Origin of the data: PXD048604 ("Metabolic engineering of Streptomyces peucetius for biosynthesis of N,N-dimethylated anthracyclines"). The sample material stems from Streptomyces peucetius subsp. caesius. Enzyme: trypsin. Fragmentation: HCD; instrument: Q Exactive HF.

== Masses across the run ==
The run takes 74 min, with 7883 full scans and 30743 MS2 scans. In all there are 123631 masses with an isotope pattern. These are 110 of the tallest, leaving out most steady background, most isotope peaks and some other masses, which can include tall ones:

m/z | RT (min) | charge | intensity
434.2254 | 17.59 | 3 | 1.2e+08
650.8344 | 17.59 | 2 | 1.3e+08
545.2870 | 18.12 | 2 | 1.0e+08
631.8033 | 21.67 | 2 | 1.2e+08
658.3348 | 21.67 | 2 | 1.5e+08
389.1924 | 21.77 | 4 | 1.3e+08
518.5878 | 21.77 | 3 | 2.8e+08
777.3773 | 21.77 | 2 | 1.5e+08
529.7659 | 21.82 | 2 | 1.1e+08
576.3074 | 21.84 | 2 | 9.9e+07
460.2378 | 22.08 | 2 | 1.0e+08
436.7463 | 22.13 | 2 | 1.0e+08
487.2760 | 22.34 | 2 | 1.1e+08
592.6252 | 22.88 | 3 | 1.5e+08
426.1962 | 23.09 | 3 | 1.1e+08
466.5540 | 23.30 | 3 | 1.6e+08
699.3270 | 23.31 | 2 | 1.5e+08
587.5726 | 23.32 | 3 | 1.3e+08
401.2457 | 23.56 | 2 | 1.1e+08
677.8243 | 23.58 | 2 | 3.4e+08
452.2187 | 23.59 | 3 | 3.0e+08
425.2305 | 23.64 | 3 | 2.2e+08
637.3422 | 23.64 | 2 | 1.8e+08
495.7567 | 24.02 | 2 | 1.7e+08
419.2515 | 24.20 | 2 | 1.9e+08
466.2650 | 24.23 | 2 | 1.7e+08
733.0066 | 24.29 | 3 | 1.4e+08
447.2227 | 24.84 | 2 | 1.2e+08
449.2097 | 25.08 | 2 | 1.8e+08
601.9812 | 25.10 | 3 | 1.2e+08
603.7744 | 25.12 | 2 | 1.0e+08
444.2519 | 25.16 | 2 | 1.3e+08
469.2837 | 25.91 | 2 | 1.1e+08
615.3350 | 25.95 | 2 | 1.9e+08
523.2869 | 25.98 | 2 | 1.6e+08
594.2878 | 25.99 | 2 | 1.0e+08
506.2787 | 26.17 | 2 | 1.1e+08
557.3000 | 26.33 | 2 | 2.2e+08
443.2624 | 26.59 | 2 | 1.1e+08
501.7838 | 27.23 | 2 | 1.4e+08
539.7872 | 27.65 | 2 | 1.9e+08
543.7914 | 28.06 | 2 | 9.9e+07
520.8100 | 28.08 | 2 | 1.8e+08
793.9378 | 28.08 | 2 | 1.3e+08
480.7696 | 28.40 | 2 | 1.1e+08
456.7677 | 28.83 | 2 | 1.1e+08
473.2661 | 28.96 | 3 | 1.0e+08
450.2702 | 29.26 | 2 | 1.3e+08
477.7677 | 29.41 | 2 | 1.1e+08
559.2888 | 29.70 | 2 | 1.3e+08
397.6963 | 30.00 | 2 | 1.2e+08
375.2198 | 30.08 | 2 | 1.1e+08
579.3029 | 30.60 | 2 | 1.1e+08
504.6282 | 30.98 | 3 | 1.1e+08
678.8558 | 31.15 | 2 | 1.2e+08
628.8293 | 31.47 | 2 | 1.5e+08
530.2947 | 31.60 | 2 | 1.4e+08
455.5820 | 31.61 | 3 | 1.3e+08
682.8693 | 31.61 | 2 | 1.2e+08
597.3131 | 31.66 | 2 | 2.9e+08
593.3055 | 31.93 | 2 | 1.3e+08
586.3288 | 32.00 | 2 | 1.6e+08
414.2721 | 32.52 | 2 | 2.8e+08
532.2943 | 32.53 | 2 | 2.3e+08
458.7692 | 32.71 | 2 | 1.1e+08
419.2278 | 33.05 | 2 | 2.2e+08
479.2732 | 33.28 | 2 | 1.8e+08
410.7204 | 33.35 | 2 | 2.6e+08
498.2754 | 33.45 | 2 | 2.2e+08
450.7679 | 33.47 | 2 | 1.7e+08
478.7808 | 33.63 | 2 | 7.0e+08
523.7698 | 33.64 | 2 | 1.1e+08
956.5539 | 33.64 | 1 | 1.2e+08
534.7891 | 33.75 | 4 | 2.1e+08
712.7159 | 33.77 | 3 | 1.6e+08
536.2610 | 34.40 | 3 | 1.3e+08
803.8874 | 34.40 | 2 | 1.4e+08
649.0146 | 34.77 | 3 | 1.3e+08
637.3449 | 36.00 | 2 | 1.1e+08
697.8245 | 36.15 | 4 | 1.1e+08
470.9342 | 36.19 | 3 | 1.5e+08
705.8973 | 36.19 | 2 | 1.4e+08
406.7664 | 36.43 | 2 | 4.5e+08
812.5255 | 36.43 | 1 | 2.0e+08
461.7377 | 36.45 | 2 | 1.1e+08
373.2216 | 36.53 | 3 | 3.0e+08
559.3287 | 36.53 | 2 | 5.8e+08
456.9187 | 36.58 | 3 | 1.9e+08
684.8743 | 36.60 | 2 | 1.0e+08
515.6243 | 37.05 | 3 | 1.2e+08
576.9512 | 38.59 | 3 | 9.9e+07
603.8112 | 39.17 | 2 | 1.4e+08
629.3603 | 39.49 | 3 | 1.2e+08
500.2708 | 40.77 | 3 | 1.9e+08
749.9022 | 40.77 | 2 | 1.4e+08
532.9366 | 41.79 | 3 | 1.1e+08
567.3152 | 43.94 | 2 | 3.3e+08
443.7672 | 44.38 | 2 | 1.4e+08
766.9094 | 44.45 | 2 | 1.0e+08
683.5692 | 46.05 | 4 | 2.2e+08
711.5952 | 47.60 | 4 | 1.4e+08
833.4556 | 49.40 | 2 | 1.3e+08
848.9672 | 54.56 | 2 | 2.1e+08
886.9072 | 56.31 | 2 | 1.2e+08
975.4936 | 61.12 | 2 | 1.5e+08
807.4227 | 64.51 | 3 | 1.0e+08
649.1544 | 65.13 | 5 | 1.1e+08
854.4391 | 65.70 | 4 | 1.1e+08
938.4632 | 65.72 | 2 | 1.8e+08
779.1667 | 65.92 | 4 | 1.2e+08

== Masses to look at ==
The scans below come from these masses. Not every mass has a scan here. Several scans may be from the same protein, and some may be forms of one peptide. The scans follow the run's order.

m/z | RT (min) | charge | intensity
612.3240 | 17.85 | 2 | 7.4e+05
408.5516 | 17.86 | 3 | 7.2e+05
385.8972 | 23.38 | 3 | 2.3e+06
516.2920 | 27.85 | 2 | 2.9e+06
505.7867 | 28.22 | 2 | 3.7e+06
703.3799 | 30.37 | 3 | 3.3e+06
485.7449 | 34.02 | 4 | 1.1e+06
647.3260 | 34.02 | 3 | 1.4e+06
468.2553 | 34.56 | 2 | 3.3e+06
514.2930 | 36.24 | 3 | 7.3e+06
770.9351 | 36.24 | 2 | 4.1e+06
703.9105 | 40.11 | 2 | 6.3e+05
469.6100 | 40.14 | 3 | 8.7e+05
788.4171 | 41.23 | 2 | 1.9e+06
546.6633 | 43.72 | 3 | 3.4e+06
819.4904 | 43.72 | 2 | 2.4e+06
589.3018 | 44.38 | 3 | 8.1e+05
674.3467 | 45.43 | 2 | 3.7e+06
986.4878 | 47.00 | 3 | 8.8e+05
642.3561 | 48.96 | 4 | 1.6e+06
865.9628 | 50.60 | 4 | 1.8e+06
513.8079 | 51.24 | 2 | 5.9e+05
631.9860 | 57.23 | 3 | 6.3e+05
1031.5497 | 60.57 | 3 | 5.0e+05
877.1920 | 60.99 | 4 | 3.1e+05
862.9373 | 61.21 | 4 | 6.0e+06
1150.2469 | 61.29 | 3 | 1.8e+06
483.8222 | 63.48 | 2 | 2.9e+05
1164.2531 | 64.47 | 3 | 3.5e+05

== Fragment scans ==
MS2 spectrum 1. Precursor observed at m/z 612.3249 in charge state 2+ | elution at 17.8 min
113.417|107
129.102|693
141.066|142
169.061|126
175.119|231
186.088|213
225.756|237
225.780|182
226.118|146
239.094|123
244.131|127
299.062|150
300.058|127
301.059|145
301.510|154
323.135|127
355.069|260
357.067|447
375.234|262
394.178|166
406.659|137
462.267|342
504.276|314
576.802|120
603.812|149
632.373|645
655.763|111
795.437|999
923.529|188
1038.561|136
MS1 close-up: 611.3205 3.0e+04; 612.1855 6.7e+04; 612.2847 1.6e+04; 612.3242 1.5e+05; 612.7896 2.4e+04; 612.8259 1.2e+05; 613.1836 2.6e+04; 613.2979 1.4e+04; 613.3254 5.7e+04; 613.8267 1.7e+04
ID: ANDKYKELSR
Estimated probability: 99%
Peak assignments: 169.061 -> b2-17, 175.119 -> y1, 186.088 -> b2, 244.131 -> internal DK, 375.234 -> y3, 462.267 -> y7^2+, 504.276 -> y4, 576.802 -> y9^2+, 603.812 -> parent-17^2+, 632.373 -> y5, 795.437 -> y6, 923.529 -> y7, 1038.561 -> y8

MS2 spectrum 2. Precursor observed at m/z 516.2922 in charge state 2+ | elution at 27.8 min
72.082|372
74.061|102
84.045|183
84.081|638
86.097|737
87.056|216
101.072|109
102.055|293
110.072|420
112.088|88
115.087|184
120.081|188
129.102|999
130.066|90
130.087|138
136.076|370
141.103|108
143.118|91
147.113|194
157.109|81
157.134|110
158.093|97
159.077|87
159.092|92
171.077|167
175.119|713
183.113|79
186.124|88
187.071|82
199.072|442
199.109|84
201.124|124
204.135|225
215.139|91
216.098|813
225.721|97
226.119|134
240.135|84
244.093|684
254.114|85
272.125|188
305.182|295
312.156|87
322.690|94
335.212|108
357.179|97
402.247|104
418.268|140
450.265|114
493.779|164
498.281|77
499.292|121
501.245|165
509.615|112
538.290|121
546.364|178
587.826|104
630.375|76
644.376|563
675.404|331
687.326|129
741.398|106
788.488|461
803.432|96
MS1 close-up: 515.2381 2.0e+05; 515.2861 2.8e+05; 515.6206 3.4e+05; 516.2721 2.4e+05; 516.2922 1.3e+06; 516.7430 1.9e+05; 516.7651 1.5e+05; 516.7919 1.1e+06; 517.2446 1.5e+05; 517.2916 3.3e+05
ID: (cam)-GELEKLTGK
Estimated probability: 60%
Alternatives: GE(cam)LEKLTGK 10%; another sequence or form 30%
Peak assignments, taking the likeliest candidate: 74.061 -> imm. T, 84.045 -> imm. E-18, 84.081 -> imm. K-17, 86.097 -> imm. L/I, 87.056 -> a1, 102.055 -> imm. E, 129.102 -> y1-18, 130.087 -> y1-17, 147.113 -> y1, 186.124 -> y2-18, 201.124 -> y4-17^2+, 204.135 -> y2, 216.098 -> a2, 244.093 -> b2, 305.182 -> y3, 357.179 -> b3, 418.268 -> y4, 450.265 -> y8-18^2+, 546.364 -> y5, 675.404 -> y6, 788.488 -> y7

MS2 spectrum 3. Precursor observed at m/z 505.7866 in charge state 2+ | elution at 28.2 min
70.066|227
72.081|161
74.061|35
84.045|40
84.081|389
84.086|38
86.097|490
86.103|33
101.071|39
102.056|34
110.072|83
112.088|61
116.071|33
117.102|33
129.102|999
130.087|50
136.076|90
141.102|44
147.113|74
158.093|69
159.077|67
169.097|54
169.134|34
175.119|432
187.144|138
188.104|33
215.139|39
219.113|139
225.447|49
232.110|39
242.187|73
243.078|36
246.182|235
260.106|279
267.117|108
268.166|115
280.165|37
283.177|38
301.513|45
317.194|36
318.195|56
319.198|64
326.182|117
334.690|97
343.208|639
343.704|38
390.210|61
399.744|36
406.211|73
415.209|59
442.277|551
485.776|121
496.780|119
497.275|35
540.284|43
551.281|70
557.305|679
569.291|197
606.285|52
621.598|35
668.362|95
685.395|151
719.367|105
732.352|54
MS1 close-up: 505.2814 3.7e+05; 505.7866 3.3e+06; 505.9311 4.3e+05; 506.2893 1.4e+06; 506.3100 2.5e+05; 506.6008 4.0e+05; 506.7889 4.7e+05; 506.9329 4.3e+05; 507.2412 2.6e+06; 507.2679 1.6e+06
ID: (pyro)-QTLKDVPAR
Estimated probability: 99%
Peak assignments: 70.066 -> imm. P, 72.081 -> imm. V, 74.061 -> imm. T, 84.045 -> a1, 84.081 -> imm. K-17, 86.097 -> imm. L/I, 101.071 -> imm. Q, 112.088 -> imm. R-17, 141.102 -> internal PA-28, 158.093 -> y1-17, 169.097 -> internal PA, 175.119 -> y1, 187.144 -> internal TL-28, 215.139 -> internal TL, 242.187 -> internal LK, 268.166 -> internal VPA, 326.182 -> y3-17, 334.690 -> b6^2+, 343.208 -> y3, 399.744 -> y7^2+, 442.277 -> y4, 496.780 -> parent-18^2+, 497.275 -> parent-17^2+, 540.284 -> y5-17, 551.281 -> b5-18, 557.305 -> y5, 569.291 -> b5, 668.362 -> b6, 685.395 -> y6

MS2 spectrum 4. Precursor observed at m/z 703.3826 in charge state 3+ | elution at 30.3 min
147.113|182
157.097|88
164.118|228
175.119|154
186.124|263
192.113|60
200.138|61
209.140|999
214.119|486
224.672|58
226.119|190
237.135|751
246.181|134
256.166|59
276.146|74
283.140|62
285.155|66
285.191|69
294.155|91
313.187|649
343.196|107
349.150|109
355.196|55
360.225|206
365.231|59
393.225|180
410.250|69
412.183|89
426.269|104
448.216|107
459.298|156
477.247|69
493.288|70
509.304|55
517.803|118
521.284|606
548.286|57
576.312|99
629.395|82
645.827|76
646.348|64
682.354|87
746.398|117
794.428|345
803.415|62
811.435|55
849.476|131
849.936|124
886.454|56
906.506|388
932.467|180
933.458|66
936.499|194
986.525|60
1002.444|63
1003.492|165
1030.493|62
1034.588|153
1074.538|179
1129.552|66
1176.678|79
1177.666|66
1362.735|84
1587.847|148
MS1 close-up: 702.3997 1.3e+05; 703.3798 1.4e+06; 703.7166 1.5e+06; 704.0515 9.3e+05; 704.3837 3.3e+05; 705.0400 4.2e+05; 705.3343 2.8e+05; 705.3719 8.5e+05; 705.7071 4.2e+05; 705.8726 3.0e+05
ID: unassigned

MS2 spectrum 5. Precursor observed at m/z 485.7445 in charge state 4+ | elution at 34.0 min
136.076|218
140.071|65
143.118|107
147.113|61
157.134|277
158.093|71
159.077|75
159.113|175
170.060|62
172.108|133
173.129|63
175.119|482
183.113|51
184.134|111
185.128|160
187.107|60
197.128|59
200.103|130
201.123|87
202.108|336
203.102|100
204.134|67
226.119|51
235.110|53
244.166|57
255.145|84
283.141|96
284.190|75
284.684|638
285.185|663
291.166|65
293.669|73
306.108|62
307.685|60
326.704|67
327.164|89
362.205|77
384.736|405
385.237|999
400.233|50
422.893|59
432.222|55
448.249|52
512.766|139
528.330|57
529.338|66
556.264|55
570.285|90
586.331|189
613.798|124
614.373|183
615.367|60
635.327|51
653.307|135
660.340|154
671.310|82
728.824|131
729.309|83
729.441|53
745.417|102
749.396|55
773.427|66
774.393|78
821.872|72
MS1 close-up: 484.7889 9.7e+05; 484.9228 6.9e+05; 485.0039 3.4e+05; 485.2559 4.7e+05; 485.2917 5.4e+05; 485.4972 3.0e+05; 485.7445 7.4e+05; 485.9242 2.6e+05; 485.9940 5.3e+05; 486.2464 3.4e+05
ID: ALLSVDDSDEQDRLAHR
Estimated probability: 99%
Peak assignments: 157.134 -> a2, 158.093 -> y1-17, 175.119 -> y1, 185.128 -> b2, 326.704 -> y5^2+, 448.249 -> y7^2+, 512.766 -> y8^2+, 570.285 -> y9^2+, 613.798 -> y10^2+, 671.310 -> y11^2+, 728.824 -> y12^2+, 821.872 -> y14^2+

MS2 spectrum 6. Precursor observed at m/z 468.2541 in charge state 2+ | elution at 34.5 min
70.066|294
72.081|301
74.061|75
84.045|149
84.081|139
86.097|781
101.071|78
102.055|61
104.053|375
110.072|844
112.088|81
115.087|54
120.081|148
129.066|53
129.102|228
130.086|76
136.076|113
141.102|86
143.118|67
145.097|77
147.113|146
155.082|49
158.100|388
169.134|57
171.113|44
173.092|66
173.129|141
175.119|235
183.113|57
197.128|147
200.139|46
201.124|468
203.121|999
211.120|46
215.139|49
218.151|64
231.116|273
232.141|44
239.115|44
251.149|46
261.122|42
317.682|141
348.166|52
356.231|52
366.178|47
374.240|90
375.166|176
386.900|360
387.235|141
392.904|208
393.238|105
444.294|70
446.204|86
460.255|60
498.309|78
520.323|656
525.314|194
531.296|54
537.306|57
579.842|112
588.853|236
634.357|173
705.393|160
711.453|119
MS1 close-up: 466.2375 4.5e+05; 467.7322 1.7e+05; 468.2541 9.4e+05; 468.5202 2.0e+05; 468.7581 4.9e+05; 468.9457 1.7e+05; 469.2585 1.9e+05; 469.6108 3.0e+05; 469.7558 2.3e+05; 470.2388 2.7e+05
ID: MVAPYNIK
Estimated probability: 99%
Peak assignments: 70.066 -> imm. P, 72.081 -> imm. V, 84.081 -> imm. K-17, 86.097 -> imm. L/I, 104.053 -> imm. M, 129.102 -> y1-18, 130.086 -> y1-17, 136.076 -> imm. Y, 147.113 -> y1, 203.121 -> a2, 231.116 -> b2, 317.682 -> y5^2+, 356.231 -> y3-18, 374.240 -> y3, 375.166 -> internal PYN, 446.204 -> internal APYN, 537.306 -> y4, 634.357 -> y5, 705.393 -> y6

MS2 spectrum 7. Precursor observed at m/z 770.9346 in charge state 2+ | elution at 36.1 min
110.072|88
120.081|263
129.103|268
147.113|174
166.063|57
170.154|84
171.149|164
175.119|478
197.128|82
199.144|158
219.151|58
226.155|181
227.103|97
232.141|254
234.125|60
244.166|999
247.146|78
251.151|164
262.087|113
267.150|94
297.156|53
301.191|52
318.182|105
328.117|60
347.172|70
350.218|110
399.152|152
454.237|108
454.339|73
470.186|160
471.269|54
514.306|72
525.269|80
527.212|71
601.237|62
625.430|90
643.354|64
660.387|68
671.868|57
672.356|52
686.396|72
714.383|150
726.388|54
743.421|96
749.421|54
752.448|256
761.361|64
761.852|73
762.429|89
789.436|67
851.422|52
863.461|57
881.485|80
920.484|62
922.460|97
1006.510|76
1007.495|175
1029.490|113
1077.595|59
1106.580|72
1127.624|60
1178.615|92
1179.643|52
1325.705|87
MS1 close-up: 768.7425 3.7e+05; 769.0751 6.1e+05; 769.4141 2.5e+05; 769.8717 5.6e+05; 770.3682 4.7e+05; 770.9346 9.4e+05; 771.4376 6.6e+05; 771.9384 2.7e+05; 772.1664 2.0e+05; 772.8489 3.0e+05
ID: VVFTGREPALGPAAR
Estimated probability: 90%
Peak assignments: 120.081 -> imm. F, 171.149 -> a2, 175.119 -> y1, 199.144 -> b2, 297.156 -> internal GPAA, 454.237 -> y5-17, 471.269 -> y5, 643.354 -> b6-17, 660.387 -> b6, 671.868 -> y13^2+, 752.448 -> y8, 762.429 -> parent-17^2+, 789.436 -> b7, 881.485 -> y9, 1077.595 -> y11-17, 1127.624 -> b11, 1178.615 -> y12-17, 1325.705 -> y13-17

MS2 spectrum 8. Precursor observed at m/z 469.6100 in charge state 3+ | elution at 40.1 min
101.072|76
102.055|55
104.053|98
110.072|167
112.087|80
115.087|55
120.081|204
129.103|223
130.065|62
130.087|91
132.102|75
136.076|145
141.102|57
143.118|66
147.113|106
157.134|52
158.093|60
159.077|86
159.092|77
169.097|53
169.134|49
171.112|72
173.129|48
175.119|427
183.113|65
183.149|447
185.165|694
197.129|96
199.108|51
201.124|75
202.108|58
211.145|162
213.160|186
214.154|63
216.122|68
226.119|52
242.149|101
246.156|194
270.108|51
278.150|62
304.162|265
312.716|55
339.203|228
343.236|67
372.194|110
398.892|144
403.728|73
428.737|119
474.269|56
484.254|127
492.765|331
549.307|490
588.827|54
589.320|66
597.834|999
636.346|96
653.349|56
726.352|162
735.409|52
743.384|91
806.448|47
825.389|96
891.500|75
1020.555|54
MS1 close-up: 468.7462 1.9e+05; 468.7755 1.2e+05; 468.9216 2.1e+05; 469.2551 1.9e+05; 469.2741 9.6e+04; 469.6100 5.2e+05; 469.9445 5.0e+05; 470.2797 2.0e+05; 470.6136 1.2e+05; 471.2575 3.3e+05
ID: IVPLQLPGREER
Estimated probability: 99%
Peak assignments: 101.072 -> imm. Q, 102.055 -> imm. E, 112.087 -> imm. R-17, 158.093 -> y1-17, 169.134 -> internal VP-28, 175.119 -> y1, 183.149 -> internal PL-28, 185.165 -> a2, 197.129 -> internal VP, 211.145 -> internal PL, 213.160 -> b2, 214.154 -> internal LQ-28, 242.149 -> internal LQ, 304.162 -> y2, 339.203 -> internal PLQ, 372.194 -> y6^2+, 398.892 -> y10^3+, 428.737 -> y7^2+, 484.254 -> y8-17^2+, 492.765 -> y8^2+, 549.307 -> y9^2+, 588.827 -> y10-18^2+, 589.320 -> y10-17^2+, 597.834 -> y10^2+, 726.352 -> y6-17, 743.384 -> y6

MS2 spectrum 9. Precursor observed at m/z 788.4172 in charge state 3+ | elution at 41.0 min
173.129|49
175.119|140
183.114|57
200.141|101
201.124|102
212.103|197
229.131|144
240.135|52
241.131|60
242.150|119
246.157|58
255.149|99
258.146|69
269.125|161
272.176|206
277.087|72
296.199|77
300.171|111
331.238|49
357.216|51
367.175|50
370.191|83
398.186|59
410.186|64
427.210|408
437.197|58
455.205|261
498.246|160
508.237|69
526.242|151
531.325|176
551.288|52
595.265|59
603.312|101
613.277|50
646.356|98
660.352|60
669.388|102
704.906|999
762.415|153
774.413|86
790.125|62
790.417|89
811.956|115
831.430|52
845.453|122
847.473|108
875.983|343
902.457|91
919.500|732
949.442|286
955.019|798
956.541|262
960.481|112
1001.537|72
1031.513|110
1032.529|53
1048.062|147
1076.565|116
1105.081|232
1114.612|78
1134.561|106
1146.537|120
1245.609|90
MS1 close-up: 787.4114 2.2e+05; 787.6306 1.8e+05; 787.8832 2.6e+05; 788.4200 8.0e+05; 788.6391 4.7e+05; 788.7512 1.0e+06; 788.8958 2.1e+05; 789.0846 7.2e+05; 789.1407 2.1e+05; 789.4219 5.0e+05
ID: GPGGWASGAVDAPQRPAGVVTVASR
Estimated probability: 98%
Peak assignments: 173.129 -> internal VT-28, 175.119 -> y1, 183.114 -> internal VT-18, 201.124 -> internal VT, 212.103 -> b3, 240.135 -> internal VAS-18, 241.131 -> a4, 258.146 -> internal VAS, 269.125 -> b4, 357.216 -> y7-18^2+, 398.186 -> internal PGGW, 427.210 -> a5, 437.197 -> b5-18, 455.205 -> b5, 498.246 -> a6, 508.237 -> b6-18, 526.242 -> b6, 595.265 -> b7-18, 613.277 -> b7, 669.388 -> y13^2+, 704.906 -> y14^2+, 762.415 -> y15^2+, 811.956 -> y16^2+, 847.473 -> y17^2+, 875.983 -> y18^2+, 919.500 -> y19^2+, 955.019 -> y20^2+, 1048.062 -> y21^2+, 1076.565 -> y22^2+, 1105.081 -> y23^2+

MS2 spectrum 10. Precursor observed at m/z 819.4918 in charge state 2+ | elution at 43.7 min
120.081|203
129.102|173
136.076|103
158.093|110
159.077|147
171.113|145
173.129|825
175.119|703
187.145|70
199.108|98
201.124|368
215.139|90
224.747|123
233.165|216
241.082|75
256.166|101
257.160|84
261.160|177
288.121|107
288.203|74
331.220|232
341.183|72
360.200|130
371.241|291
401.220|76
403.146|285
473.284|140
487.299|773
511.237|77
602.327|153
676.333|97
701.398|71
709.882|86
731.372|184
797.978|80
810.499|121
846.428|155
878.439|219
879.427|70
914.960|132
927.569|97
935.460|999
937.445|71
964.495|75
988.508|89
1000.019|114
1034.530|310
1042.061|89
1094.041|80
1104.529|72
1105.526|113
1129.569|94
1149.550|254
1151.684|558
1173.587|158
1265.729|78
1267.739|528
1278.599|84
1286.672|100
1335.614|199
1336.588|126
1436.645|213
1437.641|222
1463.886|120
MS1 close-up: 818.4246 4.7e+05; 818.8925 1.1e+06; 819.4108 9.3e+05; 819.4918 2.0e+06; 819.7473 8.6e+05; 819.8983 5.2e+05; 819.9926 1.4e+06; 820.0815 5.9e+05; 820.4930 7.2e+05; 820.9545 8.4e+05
ID: LTRPGSVIIVDNVVR
Estimated probability: 98%
Peak assignments: 158.093 -> y1-17, 175.119 -> y1, 187.145 -> a2, 215.139 -> b2, 257.160 -> y2-17, 341.183 -> internal PGSV, 371.241 -> b3, 487.299 -> y4, 602.327 -> y5, 701.398 -> y6, 927.569 -> y8, 1151.684 -> b11, 1265.729 -> b12, 1267.739 -> y12

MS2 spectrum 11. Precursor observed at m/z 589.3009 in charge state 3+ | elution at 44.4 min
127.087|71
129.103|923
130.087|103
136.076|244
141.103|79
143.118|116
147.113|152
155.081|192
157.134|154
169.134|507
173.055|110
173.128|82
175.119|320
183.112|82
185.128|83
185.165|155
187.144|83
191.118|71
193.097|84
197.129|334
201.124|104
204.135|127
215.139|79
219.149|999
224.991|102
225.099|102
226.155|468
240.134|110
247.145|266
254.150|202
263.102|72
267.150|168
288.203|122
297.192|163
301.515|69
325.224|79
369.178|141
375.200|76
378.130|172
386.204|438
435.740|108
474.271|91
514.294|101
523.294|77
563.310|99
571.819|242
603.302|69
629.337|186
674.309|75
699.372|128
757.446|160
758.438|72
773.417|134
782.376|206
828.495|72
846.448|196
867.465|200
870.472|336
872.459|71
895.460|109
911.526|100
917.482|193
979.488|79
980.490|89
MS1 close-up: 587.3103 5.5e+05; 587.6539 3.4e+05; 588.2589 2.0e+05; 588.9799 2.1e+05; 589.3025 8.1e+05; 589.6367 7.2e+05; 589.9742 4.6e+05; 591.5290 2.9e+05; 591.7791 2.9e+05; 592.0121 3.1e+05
ID: VFFDDPKAFGQKPVGN
Estimated probability: 99%
Peak assignments: 173.055 -> y2-17, 219.149 -> a2, 247.145 -> b2, 254.150 -> internal PVG, 297.192 -> internal PKA, 325.224 -> internal KPV, 369.178 -> y4-17, 378.130 -> internal FDD, 386.204 -> y4, 514.294 -> y5, 523.294 -> y10^2+, 563.310 -> y11-17^2+, 571.819 -> y11^2+, 629.337 -> y12^2+, 699.372 -> y7, 846.448 -> y8, 917.482 -> y9

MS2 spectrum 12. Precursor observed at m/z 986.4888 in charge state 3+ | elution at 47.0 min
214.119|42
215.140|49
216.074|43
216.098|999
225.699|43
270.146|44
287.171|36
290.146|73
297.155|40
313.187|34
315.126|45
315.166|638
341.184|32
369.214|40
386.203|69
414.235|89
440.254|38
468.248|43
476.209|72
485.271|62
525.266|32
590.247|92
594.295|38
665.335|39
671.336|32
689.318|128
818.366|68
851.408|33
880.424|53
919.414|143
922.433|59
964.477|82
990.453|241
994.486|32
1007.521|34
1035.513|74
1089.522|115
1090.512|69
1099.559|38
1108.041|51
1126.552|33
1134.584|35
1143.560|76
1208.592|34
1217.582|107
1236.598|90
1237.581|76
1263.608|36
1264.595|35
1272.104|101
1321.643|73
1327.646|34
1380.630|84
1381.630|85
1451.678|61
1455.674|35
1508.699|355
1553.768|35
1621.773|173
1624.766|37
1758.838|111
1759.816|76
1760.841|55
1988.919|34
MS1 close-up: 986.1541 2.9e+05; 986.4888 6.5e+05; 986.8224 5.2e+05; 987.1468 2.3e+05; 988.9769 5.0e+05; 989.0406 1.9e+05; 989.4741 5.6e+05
ID: TNVVAGEAGGITQHIGAYQVATEVNGEDR picked at isotope +1
Estimated probability: 99%
Peak assignments: 214.119 -> internal NV, 215.140 -> internal IT, 216.098 -> b2, 287.171 -> a3, 290.146 -> y2, 297.155 -> b3-18, 313.187 -> internal NVV, 315.166 -> b3, 414.235 -> b4, 468.248 -> b5-17, 476.209 -> y4, 485.271 -> b5, 525.266 -> b6-17, 590.247 -> y5, 671.336 -> b7, 689.318 -> y6, 818.366 -> y7, 919.414 -> y8, 990.453 -> y9, 994.486 -> y18^2+, 1089.522 -> y10, 1108.041 -> y21^2+, 1143.560 -> y22^2+, 1217.582 -> y11, 1236.598 -> y24^2+, 1263.608 -> y25-17^2+, 1272.104 -> y25^2+, 1321.643 -> y26^2+, 1380.630 -> y12, 1381.630 -> y12 isotope, 1451.678 -> y13, 1508.699 -> y14, 1621.773 -> y15, 1758.838 -> y16

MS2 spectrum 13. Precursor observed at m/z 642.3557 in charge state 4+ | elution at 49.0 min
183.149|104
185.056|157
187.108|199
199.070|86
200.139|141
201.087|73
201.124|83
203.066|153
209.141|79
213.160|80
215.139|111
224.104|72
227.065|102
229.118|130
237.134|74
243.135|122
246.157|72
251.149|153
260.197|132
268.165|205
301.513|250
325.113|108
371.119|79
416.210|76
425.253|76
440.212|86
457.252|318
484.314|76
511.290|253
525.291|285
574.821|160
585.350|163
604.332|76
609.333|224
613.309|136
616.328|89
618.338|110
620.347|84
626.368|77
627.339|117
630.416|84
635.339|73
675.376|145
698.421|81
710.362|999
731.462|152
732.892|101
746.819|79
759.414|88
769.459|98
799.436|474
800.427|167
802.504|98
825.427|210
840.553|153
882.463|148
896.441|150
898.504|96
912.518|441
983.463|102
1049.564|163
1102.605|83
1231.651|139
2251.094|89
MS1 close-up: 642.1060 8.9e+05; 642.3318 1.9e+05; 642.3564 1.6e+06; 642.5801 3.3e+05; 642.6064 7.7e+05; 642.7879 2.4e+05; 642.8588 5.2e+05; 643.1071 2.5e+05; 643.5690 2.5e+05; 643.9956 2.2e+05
ID: ATLEIRDLHVSVEADNATKEILK picked at isotope +1
Estimated probability: 99%
Peak assignments: 260.197 -> y2, 268.165 -> b3-18, 484.314 -> y4-18, 525.291 -> b9^2+, 574.821 -> b10^2+, 609.333 -> b11-18^2+, 616.328 -> y11^2+, 618.338 -> b11^2+, 630.416 -> y5, 731.462 -> y6, 759.414 -> b14-17^2+, 799.436 -> b7, 802.504 -> y7, 825.427 -> b15^2+, 882.463 -> b16^2+, 912.518 -> b8, 1049.564 -> b9, 1102.605 -> y10, 1231.651 -> y11

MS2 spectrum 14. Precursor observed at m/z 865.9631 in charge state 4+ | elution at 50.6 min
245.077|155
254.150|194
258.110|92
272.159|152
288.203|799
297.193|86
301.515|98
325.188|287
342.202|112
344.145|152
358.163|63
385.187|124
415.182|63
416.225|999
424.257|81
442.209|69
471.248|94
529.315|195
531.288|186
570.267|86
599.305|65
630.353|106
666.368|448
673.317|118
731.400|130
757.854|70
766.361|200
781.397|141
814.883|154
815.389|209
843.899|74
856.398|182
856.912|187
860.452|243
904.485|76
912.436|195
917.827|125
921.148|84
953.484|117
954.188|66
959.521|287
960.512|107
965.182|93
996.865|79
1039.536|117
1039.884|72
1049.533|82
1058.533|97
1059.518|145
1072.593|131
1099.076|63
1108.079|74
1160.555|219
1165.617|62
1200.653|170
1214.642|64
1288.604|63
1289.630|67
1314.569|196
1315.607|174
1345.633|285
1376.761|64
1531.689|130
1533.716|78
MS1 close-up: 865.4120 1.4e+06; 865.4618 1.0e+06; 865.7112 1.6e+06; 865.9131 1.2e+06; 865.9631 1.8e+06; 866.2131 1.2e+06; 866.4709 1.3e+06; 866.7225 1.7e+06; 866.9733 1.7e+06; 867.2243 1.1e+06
ID: GLTAEQVVELQEKKPENDHLQLVETVGADIR picked at isotope +2
Estimated probability: 90%
Peak assignments: 254.150 -> b3-18, 272.159 -> b3, 288.203 -> y2, 325.188 -> b4-18, 342.202 -> internal VEL, 471.248 -> y9-18^2+, 531.288 -> y5, 630.353 -> y6, 731.400 -> y7, 781.397 -> b8-17, 860.452 -> y8, 953.484 -> y17^2+, 959.521 -> y9, 1039.536 -> y27^3+, 1072.593 -> y10, 1200.653 -> y11

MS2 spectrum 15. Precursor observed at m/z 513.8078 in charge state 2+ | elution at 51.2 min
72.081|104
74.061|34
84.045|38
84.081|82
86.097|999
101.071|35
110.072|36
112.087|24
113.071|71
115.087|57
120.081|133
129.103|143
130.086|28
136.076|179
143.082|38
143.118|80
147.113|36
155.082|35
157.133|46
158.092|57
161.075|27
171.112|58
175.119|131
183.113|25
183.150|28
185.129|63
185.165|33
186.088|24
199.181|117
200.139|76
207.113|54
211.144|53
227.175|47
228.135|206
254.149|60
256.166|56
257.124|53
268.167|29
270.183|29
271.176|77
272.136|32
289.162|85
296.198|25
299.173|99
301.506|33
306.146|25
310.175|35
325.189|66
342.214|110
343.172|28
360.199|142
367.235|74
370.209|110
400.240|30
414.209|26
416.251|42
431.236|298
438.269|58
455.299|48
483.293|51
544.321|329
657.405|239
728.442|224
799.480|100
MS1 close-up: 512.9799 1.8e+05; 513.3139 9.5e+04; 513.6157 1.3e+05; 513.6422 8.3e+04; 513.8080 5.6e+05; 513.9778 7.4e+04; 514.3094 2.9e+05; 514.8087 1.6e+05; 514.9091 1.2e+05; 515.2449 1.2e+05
ID: GGLAALLAAGGR
Estimated probability: 99%
Peak assignments: 86.097 -> imm. L/I, 112.087 -> imm. R-17, 115.087 -> internal AA-28, 143.082 -> internal AA, 143.118 -> internal GL-28, 157.133 -> internal LA-28, 158.092 -> y1-17, 171.112 -> internal GL, 175.119 -> y1, 185.129 -> internal LA, 186.088 -> internal AGG, 199.181 -> internal LL-28, 200.139 -> a3, 227.175 -> internal LL, 228.135 -> b3, 256.166 -> internal LAA, 257.124 -> internal AAGG, 271.176 -> a4, 272.136 -> y3-17, 289.162 -> y3, 299.173 -> b4, 342.214 -> a5, 343.172 -> y4-17, 360.199 -> y4, 370.209 -> b5, 400.240 -> y9^2+, 414.209 -> y5-17, 431.236 -> y5, 455.299 -> a6, 483.293 -> b6, 544.321 -> y6, 657.405 -> y7, 728.442 -> y8, 799.480 -> y9

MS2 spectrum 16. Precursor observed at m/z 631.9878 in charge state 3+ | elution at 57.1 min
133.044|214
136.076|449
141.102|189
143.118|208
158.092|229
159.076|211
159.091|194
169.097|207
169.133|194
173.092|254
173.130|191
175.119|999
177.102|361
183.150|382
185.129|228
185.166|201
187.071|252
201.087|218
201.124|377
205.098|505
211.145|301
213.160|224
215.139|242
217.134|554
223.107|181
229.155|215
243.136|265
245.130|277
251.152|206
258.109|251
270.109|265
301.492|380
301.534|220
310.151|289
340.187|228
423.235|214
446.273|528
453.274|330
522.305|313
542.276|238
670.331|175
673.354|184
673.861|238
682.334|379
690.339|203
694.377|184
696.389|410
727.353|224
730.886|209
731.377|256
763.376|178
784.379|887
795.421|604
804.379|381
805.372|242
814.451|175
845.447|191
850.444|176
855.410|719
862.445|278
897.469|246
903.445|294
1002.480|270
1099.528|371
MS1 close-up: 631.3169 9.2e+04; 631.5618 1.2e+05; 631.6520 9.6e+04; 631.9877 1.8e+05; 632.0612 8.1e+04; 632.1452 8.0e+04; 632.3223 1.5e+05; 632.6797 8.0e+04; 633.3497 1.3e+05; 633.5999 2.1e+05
ID: THALVC(cam)LPFAGGGAGFYR
Estimated probability: 99%
Peak assignments: 133.044 -> imm. C(cam), 136.076 -> imm. Y, 158.092 -> y1-17, 175.119 -> y1, 310.151 -> b3, 423.235 -> b4, 522.305 -> b5, 542.276 -> y4, 670.331 -> y6, 682.334 -> b6, 727.353 -> y7, 784.379 -> y8, 795.421 -> b7, 855.410 -> y9, 1002.480 -> y10, 1099.528 -> y11

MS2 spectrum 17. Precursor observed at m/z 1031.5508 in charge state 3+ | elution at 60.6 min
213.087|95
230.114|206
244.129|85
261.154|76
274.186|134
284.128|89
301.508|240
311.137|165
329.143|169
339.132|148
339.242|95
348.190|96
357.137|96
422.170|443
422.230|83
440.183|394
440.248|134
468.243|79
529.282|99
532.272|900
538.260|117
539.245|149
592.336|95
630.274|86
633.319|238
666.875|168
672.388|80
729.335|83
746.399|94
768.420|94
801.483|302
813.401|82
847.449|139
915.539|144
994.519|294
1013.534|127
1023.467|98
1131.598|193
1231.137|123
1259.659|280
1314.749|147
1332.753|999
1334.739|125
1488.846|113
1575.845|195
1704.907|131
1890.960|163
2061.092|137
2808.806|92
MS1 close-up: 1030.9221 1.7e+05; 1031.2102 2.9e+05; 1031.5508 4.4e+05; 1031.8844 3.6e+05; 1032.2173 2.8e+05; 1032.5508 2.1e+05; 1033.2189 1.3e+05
ID: QTGSTVGSITVAVDAESGVPLKFTLTPSSGGK picked at isotope +1
Estimated probability: 90%
Peak assignments: 213.087 -> b2-17, 230.114 -> b2, 244.129 -> y3-17, 261.154 -> y3, 329.143 -> internal PSSG, 348.190 -> y4, 357.137 -> b4-17, 532.272 -> y6, 633.319 -> y7, 666.875 -> y13^2+, 746.399 -> y8, 813.401 -> b9-18, 847.449 -> y9, 994.519 -> y10, 1013.534 -> b11-18, 1259.659 -> y26^2+, 1314.749 -> y13-18, 1332.753 -> y13, 1488.846 -> y15, 1575.845 -> y16, 1704.907 -> y17, 1890.960 -> y19, 2061.092 -> y21

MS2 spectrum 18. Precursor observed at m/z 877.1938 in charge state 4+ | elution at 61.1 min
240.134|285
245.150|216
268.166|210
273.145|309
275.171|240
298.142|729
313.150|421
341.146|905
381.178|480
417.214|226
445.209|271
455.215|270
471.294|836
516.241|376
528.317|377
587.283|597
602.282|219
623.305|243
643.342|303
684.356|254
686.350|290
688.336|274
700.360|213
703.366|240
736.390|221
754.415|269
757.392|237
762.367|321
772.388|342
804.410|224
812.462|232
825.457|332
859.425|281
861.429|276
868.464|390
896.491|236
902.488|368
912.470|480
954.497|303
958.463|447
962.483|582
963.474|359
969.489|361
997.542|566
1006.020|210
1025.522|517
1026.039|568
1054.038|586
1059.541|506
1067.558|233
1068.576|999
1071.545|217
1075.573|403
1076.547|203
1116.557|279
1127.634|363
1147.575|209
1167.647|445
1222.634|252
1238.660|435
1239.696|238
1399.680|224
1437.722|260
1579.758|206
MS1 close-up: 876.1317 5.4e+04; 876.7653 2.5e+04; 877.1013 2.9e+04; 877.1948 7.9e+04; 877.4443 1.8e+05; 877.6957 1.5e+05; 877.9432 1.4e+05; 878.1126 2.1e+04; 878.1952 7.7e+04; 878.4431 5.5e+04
ID: unidentified

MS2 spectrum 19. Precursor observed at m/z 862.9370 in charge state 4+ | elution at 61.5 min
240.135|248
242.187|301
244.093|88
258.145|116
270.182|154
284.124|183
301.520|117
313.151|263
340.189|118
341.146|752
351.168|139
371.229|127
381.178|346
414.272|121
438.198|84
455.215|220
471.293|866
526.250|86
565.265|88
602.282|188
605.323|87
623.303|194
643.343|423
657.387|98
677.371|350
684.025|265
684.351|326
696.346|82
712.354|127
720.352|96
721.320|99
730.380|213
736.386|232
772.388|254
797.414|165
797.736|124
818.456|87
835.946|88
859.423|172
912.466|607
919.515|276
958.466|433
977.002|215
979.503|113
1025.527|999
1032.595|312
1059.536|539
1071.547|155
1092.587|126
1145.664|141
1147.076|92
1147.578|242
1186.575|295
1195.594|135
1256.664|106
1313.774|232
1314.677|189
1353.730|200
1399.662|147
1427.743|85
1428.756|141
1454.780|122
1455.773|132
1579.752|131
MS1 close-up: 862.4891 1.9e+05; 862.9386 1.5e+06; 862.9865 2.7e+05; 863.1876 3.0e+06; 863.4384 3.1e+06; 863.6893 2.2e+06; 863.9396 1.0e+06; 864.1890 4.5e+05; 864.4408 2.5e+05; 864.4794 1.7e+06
ID: SIEKPEIDFPGGEPPADLEIKDIWEGDGPVAK
Estimated probability: 90%
Peak assignments: 240.135 -> internal EK-18, 242.187 -> internal IK, 244.093 -> internal GGE, 258.145 -> internal EK, 284.124 -> internal GEP, 340.189 -> internal PEI, 341.146 -> internal PGGE, 371.229 -> internal IEK, 381.178 -> internal GEPP, 414.272 -> y4, 438.198 -> internal PGGEP, 455.215 -> internal PEID, 471.293 -> y5, 526.250 -> internal PADLE, 602.282 -> internal PEIDF, 623.303 -> internal PPADLE, 643.343 -> y7, 684.025 -> y19^3+, 684.351 -> b6, 772.388 -> y8, 797.414 -> y23^3+, 912.466 -> b8, 958.466 -> y9, 977.002 -> y18^2+, 1025.527 -> y19^2+, 1059.536 -> b9, 1071.547 -> y10, 1147.076 -> y22^2+, 1147.578 -> y22^2+ isotope, 1186.575 -> y11, 1195.594 -> y23^2+, 1314.677 -> y12, 1399.662 -> b13, 1427.743 -> y13, 1428.756 -> y13 isotope

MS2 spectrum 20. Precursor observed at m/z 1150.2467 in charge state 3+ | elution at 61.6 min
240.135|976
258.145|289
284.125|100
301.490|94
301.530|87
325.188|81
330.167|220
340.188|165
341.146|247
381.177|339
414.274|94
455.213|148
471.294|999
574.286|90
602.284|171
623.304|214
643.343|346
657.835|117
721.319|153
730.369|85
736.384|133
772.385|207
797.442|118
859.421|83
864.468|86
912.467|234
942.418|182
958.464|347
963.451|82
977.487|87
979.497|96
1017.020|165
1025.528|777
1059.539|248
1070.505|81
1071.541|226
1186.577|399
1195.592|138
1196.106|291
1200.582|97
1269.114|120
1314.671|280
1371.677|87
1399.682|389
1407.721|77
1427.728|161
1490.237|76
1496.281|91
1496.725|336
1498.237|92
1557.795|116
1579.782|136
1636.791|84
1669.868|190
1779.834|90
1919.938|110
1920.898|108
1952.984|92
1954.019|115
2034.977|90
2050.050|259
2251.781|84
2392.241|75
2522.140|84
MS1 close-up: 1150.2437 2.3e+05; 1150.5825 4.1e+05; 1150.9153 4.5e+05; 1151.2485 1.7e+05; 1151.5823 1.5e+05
The same neutral mass as scan 19, in a different charge state and at about the same time. The peaks in common include scan 19's y7, y8, y9, y10, y11, y12, y19^2+ and y23^2+.
ID: SIEKPEIDFPGGEPPADLEIKDIWEGDGPVAK
Estimated probability: 99%
Peak assignments: 240.135 -> internal EK-18, 258.145 -> internal EK, 284.125 -> internal GEP, 325.188 -> internal GPVA, 330.167 -> b3, 340.188 -> internal PEI, 341.146 -> internal PGGE, 381.177 -> internal GEPP, 414.274 -> y4, 455.213 -> internal PEID, 471.294 -> y5, 602.284 -> internal PEIDF, 623.304 -> internal PPADLE, 643.343 -> y7, 657.835 -> y12^2+, 772.385 -> y8, 797.442 -> b7, 912.467 -> b8, 958.464 -> y9, 1017.020 -> y19-17^2+, 1025.528 -> y19^2+, 1059.539 -> b9, 1071.541 -> y10, 1186.577 -> y11, 1195.592 -> y23^2+, 1269.114 -> y24^2+, 1314.671 -> y12, 1371.677 -> a13, 1399.682 -> b13, 1496.725 -> b14, 1669.868 -> y15, 1779.834 -> b17, 1952.984 -> y18, 2050.050 -> y19

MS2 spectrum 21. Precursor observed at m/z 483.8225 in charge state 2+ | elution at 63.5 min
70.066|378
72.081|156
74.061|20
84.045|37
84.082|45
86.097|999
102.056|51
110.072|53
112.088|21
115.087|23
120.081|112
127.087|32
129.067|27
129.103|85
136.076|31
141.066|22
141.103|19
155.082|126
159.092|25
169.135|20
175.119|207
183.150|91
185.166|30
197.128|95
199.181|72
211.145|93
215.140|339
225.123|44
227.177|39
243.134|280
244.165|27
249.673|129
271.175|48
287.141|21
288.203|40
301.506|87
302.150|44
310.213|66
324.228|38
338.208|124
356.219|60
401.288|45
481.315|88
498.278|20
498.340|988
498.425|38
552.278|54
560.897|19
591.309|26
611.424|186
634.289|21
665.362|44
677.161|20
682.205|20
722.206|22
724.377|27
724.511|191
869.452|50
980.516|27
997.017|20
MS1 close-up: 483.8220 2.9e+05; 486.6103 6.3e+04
ID: ELLLPILR
Estimated probability: 95%
Peak assignments: 70.066 -> imm. P, 84.045 -> imm. E-18, 86.097 -> imm. L/I, 102.056 -> a1, 112.088 -> imm. R-17, 175.119 -> y1, 183.150 -> internal LP-28, 199.181 -> internal LL-28, 211.145 -> internal LP, 215.140 -> a2, 225.123 -> b2-18, 227.177 -> internal LL, 243.134 -> b2, 249.673 -> y4^2+, 271.175 -> y2-17, 288.203 -> y2, 324.228 -> internal LLP, 338.208 -> b3-18, 356.219 -> b3, 401.288 -> y3, 481.315 -> y4-17, 498.340 -> y4, 611.424 -> y5, 724.511 -> y6

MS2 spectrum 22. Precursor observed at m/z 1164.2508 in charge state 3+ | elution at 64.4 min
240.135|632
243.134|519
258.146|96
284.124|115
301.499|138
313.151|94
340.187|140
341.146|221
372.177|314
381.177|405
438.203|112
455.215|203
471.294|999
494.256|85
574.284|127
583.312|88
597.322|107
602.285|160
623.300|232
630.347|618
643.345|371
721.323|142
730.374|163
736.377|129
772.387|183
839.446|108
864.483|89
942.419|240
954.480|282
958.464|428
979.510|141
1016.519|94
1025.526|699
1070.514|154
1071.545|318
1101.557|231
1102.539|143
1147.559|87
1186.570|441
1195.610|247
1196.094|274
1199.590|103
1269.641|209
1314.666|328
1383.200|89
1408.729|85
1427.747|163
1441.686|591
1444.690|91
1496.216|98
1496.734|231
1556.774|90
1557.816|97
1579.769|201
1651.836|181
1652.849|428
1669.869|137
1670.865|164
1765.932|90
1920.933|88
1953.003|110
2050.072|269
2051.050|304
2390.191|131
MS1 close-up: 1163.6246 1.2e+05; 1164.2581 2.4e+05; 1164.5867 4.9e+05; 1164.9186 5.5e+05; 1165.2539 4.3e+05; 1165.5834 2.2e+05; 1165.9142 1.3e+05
Against scan 19, this peptide measures about 42.01 Da heavier. The peaks in common include that scan's y8, y9, y10, y11, y12, y13, y19^2+ and y23^2+. Moved by the same mass: that scan's b8 to 954.480, b9 to 1101.557, b13 to 1441.686.
ID: (ac)-SIEKPEIDFPGGEPPADLEIKDIWEGDGPVAK
Estimated probability: 99%
Peak assignments: 240.135 -> internal EK-18, 243.134 -> b2, 258.146 -> internal EK, 284.124 -> internal GEP, 340.187 -> internal PEI, 341.146 -> internal PGGE, 372.177 -> b3, 381.177 -> internal GEPP, 455.215 -> internal PEID, 471.294 -> y5, 597.322 -> b5, 602.285 -> internal PEIDF, 623.300 -> internal PPADLE, 643.345 -> y7, 772.387 -> y8, 839.446 -> b7, 954.480 -> b8, 958.464 -> y9, 1016.519 -> y19-18^2+, 1025.526 -> y19^2+, 1071.545 -> y10, 1101.557 -> b9, 1186.570 -> y11, 1195.610 -> y23^2+, 1314.666 -> y12, 1383.200 -> y26^2+, 1427.747 -> y13, 1441.686 -> b13, 1444.690 -> b26-17^2+, 1496.216 -> y28^2+, 1556.774 -> y14, 1651.836 -> y15-18, 1652.849 -> y15-17, 1669.869 -> y15, 1670.865 -> y15 isotope, 1953.003 -> y18, 2050.072 -> y19, 2390.191 -> y23

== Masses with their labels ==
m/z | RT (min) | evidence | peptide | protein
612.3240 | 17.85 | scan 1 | ANDKYKELSR | -
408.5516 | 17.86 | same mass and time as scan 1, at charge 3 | ANDKYKELSR | -
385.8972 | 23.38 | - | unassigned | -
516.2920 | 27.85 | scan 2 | (cam)-GELEKLTGK (uncertain) | -
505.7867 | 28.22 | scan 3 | (pyro)-QTLKDVPAR | -
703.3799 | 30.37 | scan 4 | unassigned | -
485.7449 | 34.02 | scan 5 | ALLSVDDSDEQDRLAHR | -
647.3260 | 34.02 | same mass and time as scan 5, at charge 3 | ALLSVDDSDEQDRLAHR | -
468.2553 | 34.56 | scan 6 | MVAPYNIK | -
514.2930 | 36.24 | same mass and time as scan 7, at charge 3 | VVFTGREPALGPAAR | -
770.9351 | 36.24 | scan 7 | VVFTGREPALGPAAR | -
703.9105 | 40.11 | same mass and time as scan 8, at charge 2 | IVPLQLPGREER | Alpha/beta fold hydrolase (A0ABY6ICV1)
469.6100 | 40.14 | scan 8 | IVPLQLPGREER | Alpha/beta fold hydrolase (A0ABY6ICV1)
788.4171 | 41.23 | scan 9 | GPGGWASGAVDAPQRPAGVVTVASR | -
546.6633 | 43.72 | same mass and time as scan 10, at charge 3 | LTRPGSVIIVDNVVR | -
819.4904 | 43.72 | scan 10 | LTRPGSVIIVDNVVR | -
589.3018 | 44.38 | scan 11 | VFFDDPKAFGQKPVGN | -
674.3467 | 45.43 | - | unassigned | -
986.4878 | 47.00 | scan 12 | TNVVAGEAGGITQHIGAYQVATEVNGEDR picked at isotope +1 | -
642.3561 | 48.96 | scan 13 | ATLEIRDLHVSVEADNATKEILK picked at isotope +1 | -
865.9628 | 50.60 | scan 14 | GLTAEQVVELQEKKPENDHLQLVETVGADIR picked at isotope +2 | -
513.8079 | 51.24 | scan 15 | GGLAALLAAGGR | -
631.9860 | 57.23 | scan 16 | THALVC(cam)LPFAGGGAGFYR | Alpha/beta fold hydrolase (A0ABY6ICV1)
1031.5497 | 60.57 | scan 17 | QTGSTVGSITVAVDAESGVPLKFTLTPSSGGK picked at isotope +1 | -
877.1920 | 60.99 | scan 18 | unassigned | -
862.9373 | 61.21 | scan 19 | SIEKPEIDFPGGEPPADLEIKDIWEGDGPVAK | -
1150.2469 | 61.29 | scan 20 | SIEKPEIDFPGGEPPADLEIKDIWEGDGPVAK | -
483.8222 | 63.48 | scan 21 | ELLLPILR | Alpha/beta fold hydrolase (A0ABY6ICV1)
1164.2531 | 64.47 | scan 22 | (ac)-SIEKPEIDFPGGEPPADLEIKDIWEGDGPVAK | -

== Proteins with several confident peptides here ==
- Scans 8, 16 and 21: 3 peptides of Alpha/beta fold hydrolase (OGH68_27485, A0ABY6ICV1). These scans cover residues 2-19, 31-42 and 147-154 of its 231 residues.